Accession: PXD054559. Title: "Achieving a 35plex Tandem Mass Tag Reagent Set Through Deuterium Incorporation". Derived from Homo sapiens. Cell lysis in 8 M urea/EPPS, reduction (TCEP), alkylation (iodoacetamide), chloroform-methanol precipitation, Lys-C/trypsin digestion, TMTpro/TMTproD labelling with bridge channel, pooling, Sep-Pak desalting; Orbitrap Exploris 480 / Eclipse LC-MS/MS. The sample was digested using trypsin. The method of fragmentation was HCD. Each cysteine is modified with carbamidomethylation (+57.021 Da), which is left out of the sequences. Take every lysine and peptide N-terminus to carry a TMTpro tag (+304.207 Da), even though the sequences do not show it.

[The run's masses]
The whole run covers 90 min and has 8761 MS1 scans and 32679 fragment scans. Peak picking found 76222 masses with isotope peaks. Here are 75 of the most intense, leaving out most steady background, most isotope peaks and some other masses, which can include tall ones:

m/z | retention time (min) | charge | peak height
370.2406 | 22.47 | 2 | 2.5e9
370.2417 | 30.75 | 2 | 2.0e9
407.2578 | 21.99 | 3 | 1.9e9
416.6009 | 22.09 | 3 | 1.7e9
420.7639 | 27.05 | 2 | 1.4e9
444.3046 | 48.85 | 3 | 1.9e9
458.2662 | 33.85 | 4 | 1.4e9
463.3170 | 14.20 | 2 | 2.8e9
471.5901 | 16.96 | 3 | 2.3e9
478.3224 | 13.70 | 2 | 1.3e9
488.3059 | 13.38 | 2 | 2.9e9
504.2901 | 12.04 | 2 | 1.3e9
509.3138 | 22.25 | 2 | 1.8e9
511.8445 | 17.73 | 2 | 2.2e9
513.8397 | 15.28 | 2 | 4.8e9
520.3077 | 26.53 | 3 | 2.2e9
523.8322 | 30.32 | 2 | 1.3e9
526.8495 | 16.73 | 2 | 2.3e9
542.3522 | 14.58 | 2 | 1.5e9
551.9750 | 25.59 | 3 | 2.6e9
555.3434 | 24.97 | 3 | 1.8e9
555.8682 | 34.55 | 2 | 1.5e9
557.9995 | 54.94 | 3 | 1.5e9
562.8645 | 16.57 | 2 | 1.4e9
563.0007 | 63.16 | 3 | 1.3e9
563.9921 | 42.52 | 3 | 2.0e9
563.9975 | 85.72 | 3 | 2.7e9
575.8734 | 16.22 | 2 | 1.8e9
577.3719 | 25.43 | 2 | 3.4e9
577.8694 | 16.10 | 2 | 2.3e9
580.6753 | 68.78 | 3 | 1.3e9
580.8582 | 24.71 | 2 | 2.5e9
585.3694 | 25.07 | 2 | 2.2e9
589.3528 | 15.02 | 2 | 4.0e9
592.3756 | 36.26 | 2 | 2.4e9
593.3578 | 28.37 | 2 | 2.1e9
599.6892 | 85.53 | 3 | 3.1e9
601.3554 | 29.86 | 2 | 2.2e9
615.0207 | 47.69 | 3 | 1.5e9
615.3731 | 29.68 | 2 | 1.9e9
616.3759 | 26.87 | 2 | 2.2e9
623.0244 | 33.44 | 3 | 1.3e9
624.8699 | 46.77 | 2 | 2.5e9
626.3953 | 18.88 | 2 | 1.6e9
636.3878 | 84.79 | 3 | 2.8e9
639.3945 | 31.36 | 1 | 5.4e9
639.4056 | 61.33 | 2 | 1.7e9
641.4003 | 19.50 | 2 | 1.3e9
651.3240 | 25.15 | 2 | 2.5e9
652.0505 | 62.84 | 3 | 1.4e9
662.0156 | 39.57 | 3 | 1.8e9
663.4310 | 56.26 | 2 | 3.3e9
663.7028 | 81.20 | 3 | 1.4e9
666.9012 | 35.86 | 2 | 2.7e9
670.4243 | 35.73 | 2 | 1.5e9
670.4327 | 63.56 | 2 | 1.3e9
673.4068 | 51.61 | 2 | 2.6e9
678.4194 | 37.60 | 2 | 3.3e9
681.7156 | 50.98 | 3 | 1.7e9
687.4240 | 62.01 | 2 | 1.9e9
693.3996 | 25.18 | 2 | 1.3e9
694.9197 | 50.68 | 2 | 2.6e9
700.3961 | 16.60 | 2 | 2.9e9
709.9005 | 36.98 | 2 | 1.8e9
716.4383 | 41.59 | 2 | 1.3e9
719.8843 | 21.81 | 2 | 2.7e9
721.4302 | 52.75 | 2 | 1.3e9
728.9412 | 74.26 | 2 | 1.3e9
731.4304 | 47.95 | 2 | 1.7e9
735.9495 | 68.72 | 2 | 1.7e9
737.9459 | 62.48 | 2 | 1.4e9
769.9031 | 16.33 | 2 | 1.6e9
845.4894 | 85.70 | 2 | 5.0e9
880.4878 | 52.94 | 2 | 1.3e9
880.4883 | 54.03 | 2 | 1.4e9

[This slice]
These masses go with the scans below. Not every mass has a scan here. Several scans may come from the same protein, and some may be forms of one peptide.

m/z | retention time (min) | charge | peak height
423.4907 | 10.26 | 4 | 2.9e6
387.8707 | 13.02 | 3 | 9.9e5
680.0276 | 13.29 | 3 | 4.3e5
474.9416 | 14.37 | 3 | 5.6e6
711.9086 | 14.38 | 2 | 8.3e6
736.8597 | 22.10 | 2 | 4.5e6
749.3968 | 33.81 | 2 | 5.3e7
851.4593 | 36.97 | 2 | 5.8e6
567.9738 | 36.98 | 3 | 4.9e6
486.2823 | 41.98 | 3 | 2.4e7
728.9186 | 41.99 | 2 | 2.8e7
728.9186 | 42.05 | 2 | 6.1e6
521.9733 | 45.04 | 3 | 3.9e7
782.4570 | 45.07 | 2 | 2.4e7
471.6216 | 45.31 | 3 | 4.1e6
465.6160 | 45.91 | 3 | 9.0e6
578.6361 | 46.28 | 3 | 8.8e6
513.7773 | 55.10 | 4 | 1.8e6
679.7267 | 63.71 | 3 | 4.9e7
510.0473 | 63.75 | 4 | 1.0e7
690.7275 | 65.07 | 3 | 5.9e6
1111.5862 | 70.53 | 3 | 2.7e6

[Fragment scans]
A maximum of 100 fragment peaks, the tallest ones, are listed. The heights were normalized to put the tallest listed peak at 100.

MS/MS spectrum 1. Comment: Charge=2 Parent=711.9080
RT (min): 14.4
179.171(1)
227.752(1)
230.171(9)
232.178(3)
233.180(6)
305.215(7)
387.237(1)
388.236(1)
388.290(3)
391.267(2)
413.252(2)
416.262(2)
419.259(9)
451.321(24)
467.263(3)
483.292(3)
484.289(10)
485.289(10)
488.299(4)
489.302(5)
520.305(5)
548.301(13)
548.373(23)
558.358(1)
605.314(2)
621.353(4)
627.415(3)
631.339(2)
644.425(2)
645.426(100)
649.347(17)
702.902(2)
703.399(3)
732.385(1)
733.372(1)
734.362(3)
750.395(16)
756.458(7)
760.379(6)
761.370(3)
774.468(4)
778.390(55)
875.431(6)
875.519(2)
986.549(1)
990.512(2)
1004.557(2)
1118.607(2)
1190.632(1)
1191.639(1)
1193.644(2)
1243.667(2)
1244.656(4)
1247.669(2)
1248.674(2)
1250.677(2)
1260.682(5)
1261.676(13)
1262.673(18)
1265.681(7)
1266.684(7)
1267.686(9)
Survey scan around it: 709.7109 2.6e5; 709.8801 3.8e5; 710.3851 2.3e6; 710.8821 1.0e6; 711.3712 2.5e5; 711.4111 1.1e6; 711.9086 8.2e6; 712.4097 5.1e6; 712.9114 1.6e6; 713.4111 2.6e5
Assigned peaks:
305.215: intact tag
391.267: a1
419.259: b1
451.321: y1
520.305: a2
548.301: b2
548.373: y2
621.353: a3
627.415: y3-H2O
631.339: b3-H2O
645.426: y3
649.347: b3
702.902: precursor-H2O++
703.399: precursor-NH3++
750.395: a4
756.458: y4-H2O
760.379: b4-H2O
761.370: b4-NH3
774.468: y4
778.390: b4
875.519: y5
986.549: y6-H2O
1004.557: y6
Rank 1: NETEPPK
Reliability: 0.99
From: Ribosome quality control complex subunit NEMF (NEMF, O60524)

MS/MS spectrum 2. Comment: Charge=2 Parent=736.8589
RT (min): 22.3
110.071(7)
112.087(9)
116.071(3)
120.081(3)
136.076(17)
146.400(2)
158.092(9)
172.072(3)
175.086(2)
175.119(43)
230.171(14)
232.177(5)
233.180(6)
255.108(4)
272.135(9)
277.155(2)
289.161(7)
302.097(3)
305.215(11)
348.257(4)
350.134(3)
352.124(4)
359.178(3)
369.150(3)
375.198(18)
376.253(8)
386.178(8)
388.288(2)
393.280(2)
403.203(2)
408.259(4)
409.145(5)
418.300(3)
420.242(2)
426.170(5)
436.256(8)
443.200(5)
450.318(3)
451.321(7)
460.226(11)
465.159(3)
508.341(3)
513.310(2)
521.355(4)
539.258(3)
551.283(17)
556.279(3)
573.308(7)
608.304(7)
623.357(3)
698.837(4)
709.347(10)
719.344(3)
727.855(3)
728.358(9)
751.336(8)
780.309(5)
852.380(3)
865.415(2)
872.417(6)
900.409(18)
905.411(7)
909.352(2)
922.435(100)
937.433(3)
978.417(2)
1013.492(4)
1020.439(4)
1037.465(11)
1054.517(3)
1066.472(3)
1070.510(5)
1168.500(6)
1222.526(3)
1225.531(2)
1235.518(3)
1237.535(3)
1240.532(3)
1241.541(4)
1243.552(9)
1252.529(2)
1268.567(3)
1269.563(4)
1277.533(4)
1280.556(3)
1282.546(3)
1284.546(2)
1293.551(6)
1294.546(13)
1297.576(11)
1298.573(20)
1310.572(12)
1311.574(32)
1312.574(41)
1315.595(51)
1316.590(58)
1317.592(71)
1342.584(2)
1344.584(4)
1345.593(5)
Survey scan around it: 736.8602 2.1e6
Assigned peaks:
112.087: imm(R-NH3)
136.076: imm(Y)
158.092: y1-NH3
175.119: y1
272.135: y2-NH3
289.161: y2
302.097: DGE internal
305.215: intact tag
350.134: GEY internal
386.178: y3-NH3
403.203: y3
408.259: a1
436.256: b1
443.200: y4-NH3
460.226: y4
465.159: DGEY internal
551.283: b2
556.279: y5-NH3
573.308: y5
608.304: b3
719.344: b4-H2O
727.855: precursor-H2O++
865.415: y7
872.417: a5
900.409: b5
905.411: y8-NH3
922.435: y8
1013.492: b6
1020.439: y9-NH3
1037.465: y9
1070.510: b7
Rank 1: MDGEYLGNNR
Reliability: 0.99
From: Msx2-interacting protein (SPEN, Q96T58)

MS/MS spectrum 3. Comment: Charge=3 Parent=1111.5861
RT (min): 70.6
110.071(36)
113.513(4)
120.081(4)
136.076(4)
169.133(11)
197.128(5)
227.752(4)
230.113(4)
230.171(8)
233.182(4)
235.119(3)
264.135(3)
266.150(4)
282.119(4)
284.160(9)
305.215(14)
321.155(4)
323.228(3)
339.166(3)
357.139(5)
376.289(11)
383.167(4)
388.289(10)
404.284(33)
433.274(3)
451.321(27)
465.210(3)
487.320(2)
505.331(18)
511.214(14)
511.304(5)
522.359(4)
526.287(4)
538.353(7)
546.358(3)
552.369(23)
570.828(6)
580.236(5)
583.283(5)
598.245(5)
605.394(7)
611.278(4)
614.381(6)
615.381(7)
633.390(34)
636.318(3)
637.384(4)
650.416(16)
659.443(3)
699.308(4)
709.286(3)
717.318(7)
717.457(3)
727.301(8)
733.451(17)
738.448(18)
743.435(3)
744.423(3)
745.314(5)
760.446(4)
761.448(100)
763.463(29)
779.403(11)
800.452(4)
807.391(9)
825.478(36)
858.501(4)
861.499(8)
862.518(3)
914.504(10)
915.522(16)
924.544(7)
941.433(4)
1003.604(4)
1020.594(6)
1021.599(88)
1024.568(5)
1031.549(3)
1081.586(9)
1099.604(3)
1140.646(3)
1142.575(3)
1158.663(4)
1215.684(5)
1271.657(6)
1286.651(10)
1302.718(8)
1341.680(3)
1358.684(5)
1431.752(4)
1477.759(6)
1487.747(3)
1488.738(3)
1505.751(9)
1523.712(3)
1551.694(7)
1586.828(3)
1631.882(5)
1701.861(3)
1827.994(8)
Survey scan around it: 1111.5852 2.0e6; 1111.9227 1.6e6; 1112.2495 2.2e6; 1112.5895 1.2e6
Assigned peaks:
110.071: imm(H)
120.081: imm(F)
169.133: PV-CO internal
197.128: PV internal
230.113: TQ internal
235.119: HP internal
266.150: PVS-H2O internal
282.119: SGH internal
284.160: PVS internal
305.215: intact tag
339.166: PGPS internal
357.139: PSGD internal
376.289: a1
404.284: b1
451.321: y1
487.320: b2-H2O
505.331: b2
511.214: PGPSGD internal
511.304: y6++
526.287: PVSLE internal
552.369: y2
570.828: y7-H2O++
605.394: a3
615.381: b3-H2O
633.390: b3
733.451: a4
738.448: y3
743.435: b4-H2O
744.423: b4-NH3
761.448: b4
825.478: y4
858.501: b5
914.504: y14++
915.522: b6
924.544: y5
1003.604: y6-H2O
1021.599: y6
1031.549: y16++
1081.586: b8-H2O
1099.604: b8
1140.646: y7-H2O
1158.663: y7
1215.684: y8
1271.657: b10
1286.651: y22++
1302.718: y9
1341.680: b11-NH3
1358.684: b11
1431.752: y10
1477.759: a12
1487.747: b12-H2O
1488.738: b12-NH3
1505.751: b12
1631.882: y12
1701.861: b14
1827.994: y14
Rank 1: VTQQPGPSGDSFPVSLESGHPVSWTK
Reliability: 0.99
From: Methionine--tRNA ligase, mitochondrial (MARS2, Q96GW9)

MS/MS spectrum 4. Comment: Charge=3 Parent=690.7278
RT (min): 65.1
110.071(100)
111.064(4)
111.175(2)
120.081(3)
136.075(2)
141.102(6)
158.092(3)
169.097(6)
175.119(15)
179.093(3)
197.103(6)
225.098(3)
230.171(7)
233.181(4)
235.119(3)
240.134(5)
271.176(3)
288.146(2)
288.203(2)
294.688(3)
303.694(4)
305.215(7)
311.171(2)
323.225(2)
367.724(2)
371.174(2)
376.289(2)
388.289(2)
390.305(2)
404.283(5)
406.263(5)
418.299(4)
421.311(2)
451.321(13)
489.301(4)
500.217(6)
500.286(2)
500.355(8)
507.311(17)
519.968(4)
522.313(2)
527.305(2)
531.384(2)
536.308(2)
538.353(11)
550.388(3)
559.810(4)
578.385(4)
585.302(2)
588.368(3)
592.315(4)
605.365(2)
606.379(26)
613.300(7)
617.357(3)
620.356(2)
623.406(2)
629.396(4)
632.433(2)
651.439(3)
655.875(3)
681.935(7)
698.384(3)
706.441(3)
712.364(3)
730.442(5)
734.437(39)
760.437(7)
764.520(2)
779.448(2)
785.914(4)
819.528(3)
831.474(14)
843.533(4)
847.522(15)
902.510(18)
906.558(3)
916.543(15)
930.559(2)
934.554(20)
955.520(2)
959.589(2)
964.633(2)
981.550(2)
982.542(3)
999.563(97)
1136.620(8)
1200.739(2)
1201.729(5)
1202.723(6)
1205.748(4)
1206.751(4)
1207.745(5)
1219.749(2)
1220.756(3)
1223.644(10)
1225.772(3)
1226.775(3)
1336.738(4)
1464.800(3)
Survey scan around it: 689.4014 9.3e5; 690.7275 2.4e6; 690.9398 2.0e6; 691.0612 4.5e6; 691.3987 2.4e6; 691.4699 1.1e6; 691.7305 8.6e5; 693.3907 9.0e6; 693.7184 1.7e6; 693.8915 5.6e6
Assigned peaks:
110.071: imm(H)
141.102: PA-CO internal
158.092: y1-NH3
169.097: PA internal
175.119: y1
197.103: SH-CO internal
225.098: SH internal
235.119: HP internal
240.134: PAA internal
271.176: y2-NH3
288.203: y2
305.215: intact tag
371.174: PAAM internal
406.263: b1
489.301: b2-H2O
500.217: PAAME internal
500.286: y9++
500.355: y4
507.311: b2
527.305: b7-H2O++
536.308: b7++
559.810: y10-H2O++
578.385: a3
588.368: b3-H2O
606.379: b3
613.300: PAAMEL internal
620.356: b9++
629.396: y5
655.875: b10++
706.441: a4
734.437: b4
760.437: y6
785.914: b12++
819.528: a5
831.474: y7
847.522: b5
902.510: y8
906.558: a6
916.543: b6-H2O
934.554: b6
981.550: y9-H2O
982.542: y9-NH3
999.563: y9
1136.620: y10
1223.644: y11
1336.738: y12
1464.800: y13
Rank 1: TTVQLSHPAAMELVLR
Reliability: 0.99
From: Kinesin-like protein KIF13A (KIF13A, Q9H1H9)

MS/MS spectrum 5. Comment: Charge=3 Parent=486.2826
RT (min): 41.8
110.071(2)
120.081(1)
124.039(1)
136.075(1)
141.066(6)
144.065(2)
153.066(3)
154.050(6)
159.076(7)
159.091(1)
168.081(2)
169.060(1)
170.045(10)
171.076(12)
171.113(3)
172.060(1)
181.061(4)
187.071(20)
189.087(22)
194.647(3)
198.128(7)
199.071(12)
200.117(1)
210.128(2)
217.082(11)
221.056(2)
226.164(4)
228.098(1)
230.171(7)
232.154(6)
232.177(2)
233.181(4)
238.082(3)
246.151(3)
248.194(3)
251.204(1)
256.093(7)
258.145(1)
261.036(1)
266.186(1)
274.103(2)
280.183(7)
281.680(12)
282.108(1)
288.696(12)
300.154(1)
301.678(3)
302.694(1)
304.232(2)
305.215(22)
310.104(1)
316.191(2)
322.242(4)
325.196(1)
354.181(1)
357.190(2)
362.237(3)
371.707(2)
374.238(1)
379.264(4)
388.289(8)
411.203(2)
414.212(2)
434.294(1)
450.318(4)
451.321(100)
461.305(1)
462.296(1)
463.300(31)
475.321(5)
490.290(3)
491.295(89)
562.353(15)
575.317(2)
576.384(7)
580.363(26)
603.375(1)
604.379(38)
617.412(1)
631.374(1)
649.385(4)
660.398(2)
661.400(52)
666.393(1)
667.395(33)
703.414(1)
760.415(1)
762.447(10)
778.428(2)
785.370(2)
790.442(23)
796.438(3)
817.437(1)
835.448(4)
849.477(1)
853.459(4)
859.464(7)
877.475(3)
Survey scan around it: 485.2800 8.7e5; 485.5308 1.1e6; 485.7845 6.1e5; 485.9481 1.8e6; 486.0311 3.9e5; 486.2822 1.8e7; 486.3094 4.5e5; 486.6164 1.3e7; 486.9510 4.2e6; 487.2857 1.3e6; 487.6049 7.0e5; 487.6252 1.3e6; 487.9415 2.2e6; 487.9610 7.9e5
Assigned peaks:
159.076: GE-CO internal
159.091: imm(W)
169.060: GE-H2O internal
171.113: LG internal
187.071: GE internal
189.087: ES-CO internal
199.071: ES-H2O internal
217.082: ES internal
226.164: y1++
256.093: GES-H2O internal
274.103: GES internal
281.680: y2-H2O++
300.154: LGE internal
305.215: intact tag
325.196: y3-H2O++
434.294: y1-NH3
451.321: y1
463.300: a1
491.295: b1
562.353: y2-H2O
576.384: a2
580.363: y2
604.379: b2
649.385: y3-H2O
661.400: b3
667.395: y3
762.447: a4
778.428: y4-H2O
790.442: b4
796.438: y4
835.448: y5-H2O
849.477: a5
853.459: y5
859.464: b5-H2O
877.475: b5
Rank 1: WLGESEK
Reliability: 0.99
From: Vacuolar protein sorting-associated protein 4A (VPS4A, Q9UN37) (or a close relative)

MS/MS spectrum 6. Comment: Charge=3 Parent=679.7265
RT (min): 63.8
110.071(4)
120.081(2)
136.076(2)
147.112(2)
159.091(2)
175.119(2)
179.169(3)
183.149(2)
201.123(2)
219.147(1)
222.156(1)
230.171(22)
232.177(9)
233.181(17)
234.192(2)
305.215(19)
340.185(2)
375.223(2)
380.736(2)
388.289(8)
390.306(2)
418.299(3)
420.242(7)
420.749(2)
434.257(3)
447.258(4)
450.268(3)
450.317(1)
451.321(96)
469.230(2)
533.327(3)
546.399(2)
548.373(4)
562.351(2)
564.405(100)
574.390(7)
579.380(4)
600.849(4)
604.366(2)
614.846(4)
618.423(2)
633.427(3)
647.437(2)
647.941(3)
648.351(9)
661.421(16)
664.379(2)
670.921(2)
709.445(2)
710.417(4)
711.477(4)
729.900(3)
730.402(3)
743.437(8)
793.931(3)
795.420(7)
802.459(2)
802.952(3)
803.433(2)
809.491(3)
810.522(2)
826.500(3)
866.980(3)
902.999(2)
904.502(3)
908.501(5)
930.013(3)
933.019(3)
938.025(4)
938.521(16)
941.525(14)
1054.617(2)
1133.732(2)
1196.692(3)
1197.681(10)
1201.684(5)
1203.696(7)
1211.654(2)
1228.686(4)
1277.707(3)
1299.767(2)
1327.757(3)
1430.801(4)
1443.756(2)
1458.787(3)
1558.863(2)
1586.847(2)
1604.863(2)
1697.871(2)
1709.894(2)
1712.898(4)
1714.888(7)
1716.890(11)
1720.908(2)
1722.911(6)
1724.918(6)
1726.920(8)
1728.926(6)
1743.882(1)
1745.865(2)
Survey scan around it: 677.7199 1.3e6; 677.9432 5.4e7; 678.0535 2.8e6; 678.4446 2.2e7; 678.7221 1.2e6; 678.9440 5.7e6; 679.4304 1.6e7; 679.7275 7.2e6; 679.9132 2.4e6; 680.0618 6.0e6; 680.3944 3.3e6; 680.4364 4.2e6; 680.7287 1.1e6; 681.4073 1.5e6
Assigned peaks:
305.215: intact tag
340.185: PLE internal
380.736: b4++
420.749: b5-NH3++
434.257: b1
451.321: y1
469.230: PLEE internal
562.351: y2-NH3
579.380: y2
604.366: b3
614.846: b8++
664.379: b9++
710.417: y3
729.900: b10++
730.402: b10++ iso1
743.437: b4-NH3
793.931: b11++
802.459: y11++
809.491: y4
938.521: y5
1211.654: b8-NH3
1228.686: b8
1277.707: y8
1299.767: a9
1327.757: b9
1430.801: a10
1458.787: b10
1558.863: a11
1586.847: b11
Rank 1: EGLRPLEEVMQK
Reliability: 0.99
From: tRNA-dihydrouridine(20) synthase [NAD(P)+]-like (DUS2, Q9NX74)

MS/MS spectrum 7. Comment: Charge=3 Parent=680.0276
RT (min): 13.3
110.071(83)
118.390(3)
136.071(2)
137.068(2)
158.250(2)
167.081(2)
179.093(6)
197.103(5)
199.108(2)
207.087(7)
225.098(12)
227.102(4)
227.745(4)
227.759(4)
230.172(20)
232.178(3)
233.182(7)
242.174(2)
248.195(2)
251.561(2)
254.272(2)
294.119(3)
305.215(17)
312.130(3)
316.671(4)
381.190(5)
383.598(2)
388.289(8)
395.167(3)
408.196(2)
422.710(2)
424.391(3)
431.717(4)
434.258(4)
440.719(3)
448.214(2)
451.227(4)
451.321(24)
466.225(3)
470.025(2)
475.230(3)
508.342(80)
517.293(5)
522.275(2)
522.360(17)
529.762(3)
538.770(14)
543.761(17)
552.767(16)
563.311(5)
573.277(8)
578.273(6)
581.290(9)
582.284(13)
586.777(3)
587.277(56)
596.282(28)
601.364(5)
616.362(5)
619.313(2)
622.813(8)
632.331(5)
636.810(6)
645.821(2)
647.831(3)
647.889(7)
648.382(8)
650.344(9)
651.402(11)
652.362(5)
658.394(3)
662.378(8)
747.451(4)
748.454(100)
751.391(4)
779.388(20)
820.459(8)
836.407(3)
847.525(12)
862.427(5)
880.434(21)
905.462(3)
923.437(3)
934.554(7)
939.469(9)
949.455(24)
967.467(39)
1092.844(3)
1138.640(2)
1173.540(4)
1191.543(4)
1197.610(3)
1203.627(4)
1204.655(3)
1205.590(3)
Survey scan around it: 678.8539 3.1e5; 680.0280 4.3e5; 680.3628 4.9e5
Assigned peaks:
110.071: imm(H)
197.103: SH-CO internal
199.108: PE-CO internal
207.087: SH-H2O internal
225.098: SH internal
227.102: PE internal
294.119: SHS-H2O internal
305.215: intact tag
312.130: SHS internal
451.321: y1
522.360: y2
543.761: b8-H2O++
552.767: b8++
563.311: b3
587.277: b9-H2O++
596.282: b9++
632.331: b4-H2O
636.810: b10-H2O++
645.821: b10++
650.344: b4
651.402: y3
748.454: y4
751.391: a5
779.388: b5
847.525: y5
862.427: b6-H2O
880.434: b6
934.554: y6
939.469: a7
949.455: b7-H2O
967.467: b7
1173.540: b9-H2O
Rank 1: GNSSETSHSVPEAK
Reliability: 0.99
From: Msx2-interacting protein (SPEN, Q96T58)

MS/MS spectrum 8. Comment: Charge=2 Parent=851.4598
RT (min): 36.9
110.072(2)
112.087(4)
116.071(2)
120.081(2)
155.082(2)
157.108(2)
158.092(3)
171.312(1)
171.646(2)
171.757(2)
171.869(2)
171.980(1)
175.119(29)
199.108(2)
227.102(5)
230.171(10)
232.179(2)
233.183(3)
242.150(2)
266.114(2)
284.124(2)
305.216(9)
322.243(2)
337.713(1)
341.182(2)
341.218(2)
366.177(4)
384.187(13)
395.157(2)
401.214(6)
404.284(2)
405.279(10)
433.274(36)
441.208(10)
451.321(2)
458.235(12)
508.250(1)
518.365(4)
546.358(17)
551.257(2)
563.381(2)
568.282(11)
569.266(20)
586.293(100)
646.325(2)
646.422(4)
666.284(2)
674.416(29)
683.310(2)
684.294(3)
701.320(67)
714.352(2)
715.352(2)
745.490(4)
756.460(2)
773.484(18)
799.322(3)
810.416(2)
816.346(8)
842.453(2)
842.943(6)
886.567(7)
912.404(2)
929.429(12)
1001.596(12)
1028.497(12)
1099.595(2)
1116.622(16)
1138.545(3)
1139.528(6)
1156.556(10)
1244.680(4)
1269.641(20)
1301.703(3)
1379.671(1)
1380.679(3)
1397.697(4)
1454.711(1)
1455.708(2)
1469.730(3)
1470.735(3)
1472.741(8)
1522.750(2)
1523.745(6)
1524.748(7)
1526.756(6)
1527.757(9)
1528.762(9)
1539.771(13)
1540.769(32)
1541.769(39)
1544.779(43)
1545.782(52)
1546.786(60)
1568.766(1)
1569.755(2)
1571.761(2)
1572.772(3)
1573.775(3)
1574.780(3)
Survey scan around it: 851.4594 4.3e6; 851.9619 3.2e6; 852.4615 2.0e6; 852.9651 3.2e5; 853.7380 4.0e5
Assigned peaks:
112.087: imm(R-NH3)
155.082: GP internal
157.108: y1-H2O
158.092: y1-NH3
175.119: y1
199.108: PE-CO internal
227.102: PE internal
242.150: LQ internal
266.114: GPE-H2O internal
284.124: GPE internal
305.216: intact tag
341.218: LQV internal
384.187: y3-NH3
401.214: y3
405.279: a1
433.274: b1
441.208: y4-NH3
458.235: y4
518.365: a2
546.358: b2
568.282: y5-H2O
569.266: y5-NH3
586.293: y5
646.422: a3
674.416: b3
683.310: y6-H2O
684.294: y6-NH3
701.320: y6
745.490: a4
756.460: b4-NH3
773.484: b4
799.322: y7-NH3
816.346: y7
842.453: precursor-H2O++
842.943: precursor-NH3++
886.567: b5
912.404: y8-NH3
929.429: y8
1001.596: b6
1028.497: y9
1099.595: b7-NH3
1116.622: b7
1138.545: y10-H2O
1139.528: y10-NH3
1156.556: y10
1244.680: b8
1269.641: y11
1301.703: b9
Rank 1: QLQVLDDQGPER
Reliability: 0.99
From: Msx2-interacting protein (SPEN, Q96T58)

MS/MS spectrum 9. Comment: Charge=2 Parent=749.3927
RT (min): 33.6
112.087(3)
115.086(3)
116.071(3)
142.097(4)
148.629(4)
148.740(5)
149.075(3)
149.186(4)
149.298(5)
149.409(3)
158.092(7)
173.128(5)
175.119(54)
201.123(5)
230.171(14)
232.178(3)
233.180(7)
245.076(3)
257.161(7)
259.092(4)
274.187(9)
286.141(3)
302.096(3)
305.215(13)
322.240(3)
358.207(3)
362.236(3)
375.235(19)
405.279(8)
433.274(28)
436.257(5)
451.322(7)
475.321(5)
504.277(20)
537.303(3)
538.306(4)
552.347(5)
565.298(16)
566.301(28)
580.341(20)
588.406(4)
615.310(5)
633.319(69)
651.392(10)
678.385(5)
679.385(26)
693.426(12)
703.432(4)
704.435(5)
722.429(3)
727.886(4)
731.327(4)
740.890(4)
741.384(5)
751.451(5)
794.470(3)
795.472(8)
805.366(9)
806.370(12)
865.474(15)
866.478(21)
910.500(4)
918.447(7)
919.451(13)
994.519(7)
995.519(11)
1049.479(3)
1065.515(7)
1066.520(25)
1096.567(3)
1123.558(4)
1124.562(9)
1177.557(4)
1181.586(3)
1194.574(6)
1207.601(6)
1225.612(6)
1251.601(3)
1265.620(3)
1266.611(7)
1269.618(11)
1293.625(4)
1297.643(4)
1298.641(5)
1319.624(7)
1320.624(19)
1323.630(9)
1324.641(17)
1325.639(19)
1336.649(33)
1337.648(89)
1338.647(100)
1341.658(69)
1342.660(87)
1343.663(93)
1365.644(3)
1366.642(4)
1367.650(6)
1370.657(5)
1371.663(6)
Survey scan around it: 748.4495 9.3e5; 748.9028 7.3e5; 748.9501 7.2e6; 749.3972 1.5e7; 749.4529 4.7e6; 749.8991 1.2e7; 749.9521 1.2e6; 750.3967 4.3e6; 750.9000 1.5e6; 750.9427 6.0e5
Assigned peaks: nothing assigned
Rank 1: no peptide assigned

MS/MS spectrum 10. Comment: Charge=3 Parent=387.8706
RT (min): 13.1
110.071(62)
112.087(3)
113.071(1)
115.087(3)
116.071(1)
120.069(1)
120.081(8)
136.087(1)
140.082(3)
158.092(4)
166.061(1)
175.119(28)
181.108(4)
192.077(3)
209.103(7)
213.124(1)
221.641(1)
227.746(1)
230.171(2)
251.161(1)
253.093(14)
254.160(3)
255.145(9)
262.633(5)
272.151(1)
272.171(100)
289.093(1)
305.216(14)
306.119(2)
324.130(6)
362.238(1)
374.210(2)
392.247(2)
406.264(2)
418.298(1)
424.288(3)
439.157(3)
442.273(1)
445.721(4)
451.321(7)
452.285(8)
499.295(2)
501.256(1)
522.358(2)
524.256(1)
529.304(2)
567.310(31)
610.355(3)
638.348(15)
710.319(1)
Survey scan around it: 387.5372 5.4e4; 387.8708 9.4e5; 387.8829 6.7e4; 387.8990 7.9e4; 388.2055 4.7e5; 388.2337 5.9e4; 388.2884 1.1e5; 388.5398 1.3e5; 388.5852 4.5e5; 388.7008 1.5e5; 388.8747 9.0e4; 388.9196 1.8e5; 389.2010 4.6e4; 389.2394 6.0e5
Assigned peaks:
110.071: imm(H)
112.087: imm(R-NH3)
120.081: imm(F)
158.092: y1-NH3
175.119: y1
181.108: AH-CO internal
209.103: AH internal
253.093: HD internal
254.160: y2-H2O
255.145: y2-NH3
262.633: y4++
272.171: y2
305.216: intact tag
324.130: DAH internal
424.288: a1
439.157: DAHD internal
445.721: b5++
452.285: b1
524.256: y4
567.310: b2
610.355: a3
638.348: b3
710.319: y6
Rank 1: FDAHDPR
Reliability: 0.95
From: Msx2-interacting protein (SPEN, Q96T58)

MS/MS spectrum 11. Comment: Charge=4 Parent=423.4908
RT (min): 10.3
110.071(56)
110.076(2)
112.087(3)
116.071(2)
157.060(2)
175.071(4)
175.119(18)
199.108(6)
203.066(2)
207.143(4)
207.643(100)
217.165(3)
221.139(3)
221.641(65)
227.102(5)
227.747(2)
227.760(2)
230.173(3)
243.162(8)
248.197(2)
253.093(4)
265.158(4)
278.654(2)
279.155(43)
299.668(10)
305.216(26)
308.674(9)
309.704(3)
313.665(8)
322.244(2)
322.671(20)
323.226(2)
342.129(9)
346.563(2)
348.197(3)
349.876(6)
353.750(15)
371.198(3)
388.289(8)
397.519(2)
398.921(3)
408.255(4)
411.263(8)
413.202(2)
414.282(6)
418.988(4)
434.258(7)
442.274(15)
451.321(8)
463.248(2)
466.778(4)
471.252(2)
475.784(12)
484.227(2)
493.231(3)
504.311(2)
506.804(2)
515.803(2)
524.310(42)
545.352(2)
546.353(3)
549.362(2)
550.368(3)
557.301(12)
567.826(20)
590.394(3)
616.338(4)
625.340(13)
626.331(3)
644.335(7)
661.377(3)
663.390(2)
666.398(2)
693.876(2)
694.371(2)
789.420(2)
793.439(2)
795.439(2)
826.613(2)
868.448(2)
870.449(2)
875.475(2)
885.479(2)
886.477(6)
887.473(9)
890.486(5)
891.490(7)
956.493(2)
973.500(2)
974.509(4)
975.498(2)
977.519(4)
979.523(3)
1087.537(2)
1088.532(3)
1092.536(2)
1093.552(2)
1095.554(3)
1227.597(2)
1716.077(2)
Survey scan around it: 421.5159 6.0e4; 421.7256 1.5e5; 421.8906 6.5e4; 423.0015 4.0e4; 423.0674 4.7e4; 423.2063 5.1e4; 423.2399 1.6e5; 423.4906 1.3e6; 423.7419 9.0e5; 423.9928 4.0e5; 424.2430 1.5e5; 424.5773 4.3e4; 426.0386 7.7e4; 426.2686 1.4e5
Assigned peaks:
110.071: imm(H)
112.087: imm(R-NH3)
175.071: DS-CO internal
175.119: y1
199.108: PE-CO internal
203.066: DS internal
221.641: b1++
227.102: PE internal
279.155: b2++
305.216: intact tag
313.665: b3-H2O++
322.671: b3++
342.129: PED internal
349.876: y6+++
353.750: y3++
371.198: b4++
411.263: y4++
414.282: a1
418.988: precursor-H2O++++
442.274: b1
466.778: y5-H2O++
475.784: y5++
484.227: b6-H2O++
493.231: b6++
515.803: y6-NH3++
524.310: y6++
557.301: b2
567.826: y7++
590.394: y2-NH3
616.338: a3
625.340: y8++
644.335: b3
Rank 1: HDSPEDVKR
Reliability: 0.99
From: Stress-induced-phosphoprotein 1 (STIP1, P31948)

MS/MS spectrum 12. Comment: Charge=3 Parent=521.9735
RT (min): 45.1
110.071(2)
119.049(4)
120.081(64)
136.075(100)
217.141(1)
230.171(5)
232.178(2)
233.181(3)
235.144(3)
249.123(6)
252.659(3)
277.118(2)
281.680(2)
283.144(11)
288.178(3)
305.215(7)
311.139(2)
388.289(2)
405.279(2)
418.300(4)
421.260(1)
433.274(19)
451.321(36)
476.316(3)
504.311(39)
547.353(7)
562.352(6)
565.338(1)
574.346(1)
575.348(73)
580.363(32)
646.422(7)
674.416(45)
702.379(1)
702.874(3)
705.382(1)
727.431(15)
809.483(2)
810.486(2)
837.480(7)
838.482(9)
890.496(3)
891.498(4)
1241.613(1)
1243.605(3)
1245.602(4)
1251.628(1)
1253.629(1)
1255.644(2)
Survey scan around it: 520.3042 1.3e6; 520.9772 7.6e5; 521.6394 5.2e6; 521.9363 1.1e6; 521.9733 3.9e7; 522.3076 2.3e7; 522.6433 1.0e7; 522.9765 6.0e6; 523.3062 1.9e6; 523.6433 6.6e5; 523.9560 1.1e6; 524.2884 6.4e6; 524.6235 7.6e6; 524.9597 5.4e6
Assigned peaks:
120.081: imm(F)
136.075: imm(Y)
249.123: FE-CO internal
277.118: FE internal
281.680: y2-H2O++
283.144: YF-CO internal
305.215: intact tag
311.139: YF internal
405.279: a1
433.274: b1
451.321: y1
476.316: a2
504.311: b2
547.353: a3
562.352: y2-H2O
575.348: b3
580.363: y2
646.422: a4
674.416: b4
727.431: y3
809.483: a5
837.480: b5
890.496: y4
Rank 1: QAAVYFEK
Reliability: 0.99
From: Stress-induced-phosphoprotein 1 (STIP1, P31948)

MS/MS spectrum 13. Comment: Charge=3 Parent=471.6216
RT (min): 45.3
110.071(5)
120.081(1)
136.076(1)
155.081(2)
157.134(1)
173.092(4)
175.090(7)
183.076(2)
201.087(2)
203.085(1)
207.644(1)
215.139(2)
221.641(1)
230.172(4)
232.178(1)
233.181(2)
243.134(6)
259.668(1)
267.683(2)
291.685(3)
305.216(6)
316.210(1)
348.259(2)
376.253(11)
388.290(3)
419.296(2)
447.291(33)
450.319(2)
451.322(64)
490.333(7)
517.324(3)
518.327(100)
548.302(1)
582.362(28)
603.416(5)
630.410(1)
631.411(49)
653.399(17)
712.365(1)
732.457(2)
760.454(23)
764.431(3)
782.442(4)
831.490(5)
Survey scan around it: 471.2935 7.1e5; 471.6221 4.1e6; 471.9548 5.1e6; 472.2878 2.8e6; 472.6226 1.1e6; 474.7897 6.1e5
Assigned peaks:
173.092: EA-CO internal
175.090: AM-CO internal
183.076: EA-H2O internal
201.087: EA internal
203.085: AM internal
215.139: LE-CO internal
243.134: LE internal
291.685: y2++
305.216: intact tag
348.259: a1
376.253: b1
419.296: a2
447.291: b2
451.322: y1
490.333: a3
518.327: b3
582.362: y2
603.416: a4
631.411: b4
653.399: y3
732.457: a5
760.454: b5
764.431: y4-H2O
782.442: y4
831.490: b6
Rank 1: AAALEAMK
Reliability: 0.99
From: Stress-induced-phosphoprotein 1 (STIP1, P31948)

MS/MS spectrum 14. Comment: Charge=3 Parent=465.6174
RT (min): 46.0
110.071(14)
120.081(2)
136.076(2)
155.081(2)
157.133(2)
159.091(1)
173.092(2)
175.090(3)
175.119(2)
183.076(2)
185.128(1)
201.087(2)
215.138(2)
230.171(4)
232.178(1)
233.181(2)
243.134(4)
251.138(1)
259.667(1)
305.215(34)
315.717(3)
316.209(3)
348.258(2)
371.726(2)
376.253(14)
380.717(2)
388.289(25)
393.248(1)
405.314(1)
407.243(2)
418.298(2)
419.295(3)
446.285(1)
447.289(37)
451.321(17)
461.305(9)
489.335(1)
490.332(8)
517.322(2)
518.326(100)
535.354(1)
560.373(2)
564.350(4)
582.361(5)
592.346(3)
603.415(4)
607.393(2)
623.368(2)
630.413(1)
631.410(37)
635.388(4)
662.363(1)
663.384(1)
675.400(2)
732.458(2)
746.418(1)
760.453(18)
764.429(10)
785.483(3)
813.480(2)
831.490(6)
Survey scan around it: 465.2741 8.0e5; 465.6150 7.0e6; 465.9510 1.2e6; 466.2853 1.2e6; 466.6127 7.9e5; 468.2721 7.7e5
Assigned peaks: nothing assigned
Rank 1: not identified

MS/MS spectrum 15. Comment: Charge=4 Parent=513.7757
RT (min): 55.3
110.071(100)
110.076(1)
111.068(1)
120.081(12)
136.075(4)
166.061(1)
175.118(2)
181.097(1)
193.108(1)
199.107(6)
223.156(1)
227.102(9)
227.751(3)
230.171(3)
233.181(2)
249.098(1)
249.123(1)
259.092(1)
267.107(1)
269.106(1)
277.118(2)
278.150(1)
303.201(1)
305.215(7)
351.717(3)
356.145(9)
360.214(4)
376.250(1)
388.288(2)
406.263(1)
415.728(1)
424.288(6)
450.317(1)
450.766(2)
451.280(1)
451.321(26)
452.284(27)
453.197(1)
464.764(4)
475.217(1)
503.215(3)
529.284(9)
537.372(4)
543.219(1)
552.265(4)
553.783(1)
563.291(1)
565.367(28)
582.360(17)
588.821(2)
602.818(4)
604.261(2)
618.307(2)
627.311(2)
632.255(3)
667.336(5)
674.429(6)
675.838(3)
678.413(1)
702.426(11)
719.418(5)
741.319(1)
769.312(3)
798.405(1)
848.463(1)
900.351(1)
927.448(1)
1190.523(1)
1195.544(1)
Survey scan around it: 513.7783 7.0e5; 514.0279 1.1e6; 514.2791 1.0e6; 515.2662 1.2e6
Assigned peaks:
110.071: imm(H)
120.081: imm(F)
199.107: PE-CO internal
227.102: PE internal
249.098: EH-H2O internal
249.123: EF-CO internal
259.092: EE internal
267.107: EH internal
269.106: HM internal
277.118: EF internal
305.215: intact tag
351.717: b3++
356.145: PEE internal
360.214: y3++
415.728: y4-H2O++
424.288: a1
451.321: y1
452.284: b1
464.764: b5++
503.215: PEEF internal
529.284: b6++
537.372: a2
543.219: EFEH internal
553.783: y6-H2O++
565.367: b2
582.360: y2
602.818: b7++
618.307: y7-H2O++
627.311: y7++
632.255: PEEFE internal
667.336: b8++
674.429: a3
675.838: y8++
702.426: b3
719.418: y3
769.312: PEEFEH internal
848.463: y4
Rank 1: FLHPEEFEHMK
Reliability: 0.99
From: Reticulocalbin-1 (RCN1, Q15293)

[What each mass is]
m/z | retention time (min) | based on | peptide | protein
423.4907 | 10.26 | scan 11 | HDSPEDVKR | STIP1
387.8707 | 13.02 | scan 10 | FDAHDPR | SPEN
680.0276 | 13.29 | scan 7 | GNSSETSHSVPEAK | SPEN
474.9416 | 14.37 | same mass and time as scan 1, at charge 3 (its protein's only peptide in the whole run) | NETEPPK | NEMF (rests on one peptide)
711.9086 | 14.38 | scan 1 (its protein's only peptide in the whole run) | NETEPPK | NEMF (rests on one peptide)
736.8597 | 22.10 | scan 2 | MDGEYLGNNR | SPEN
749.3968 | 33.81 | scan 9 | unknown | -
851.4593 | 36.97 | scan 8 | QLQVLDDQGPER | SPEN
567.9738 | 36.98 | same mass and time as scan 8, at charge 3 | QLQVLDDQGPER | SPEN
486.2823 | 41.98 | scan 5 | WLGESEK | VPS4A (or a close relative)
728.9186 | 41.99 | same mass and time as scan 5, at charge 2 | WLGESEK | VPS4A (or a close relative)
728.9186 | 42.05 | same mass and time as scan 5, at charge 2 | WLGESEK | VPS4A (or a close relative)
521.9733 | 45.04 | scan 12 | QAAVYFEK | STIP1
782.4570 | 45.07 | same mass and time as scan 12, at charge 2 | QAAVYFEK | STIP1
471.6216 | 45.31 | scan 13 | AAALEAMK | STIP1
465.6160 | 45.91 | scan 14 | unknown | -
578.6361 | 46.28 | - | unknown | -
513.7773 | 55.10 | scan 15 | FLHPEEFEHMK | RCN1
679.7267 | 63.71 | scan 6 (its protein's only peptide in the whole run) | EGLRPLEEVMQK | DUS2 (rests on one peptide)
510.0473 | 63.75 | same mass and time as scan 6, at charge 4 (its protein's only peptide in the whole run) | EGLRPLEEVMQK | DUS2 (rests on one peptide)
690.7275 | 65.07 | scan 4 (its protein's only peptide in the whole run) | TTVQLSHPAAMELVLR | KIF13A (rests on one peptide)
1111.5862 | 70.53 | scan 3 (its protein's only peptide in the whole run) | VTQQPGPSGDSFPVSLESGHPVSWTK | MARS2 (rests on one peptide)

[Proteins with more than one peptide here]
- Scans 2, 7, 8 and 10: 4 peptides of Msx2-interacting protein (SPEN, Q96T58). These scans cover residues 194-200, 496-505, 1115-1126 and 2303-2316 of its 3664 residues.
- Scans 11, 12 and 13: 3 peptides of Stress-induced-phosphoprotein 1 (STIP1, P31948). These scans cover residues 265-272, 435-442 and 479-487 of its 543 residues.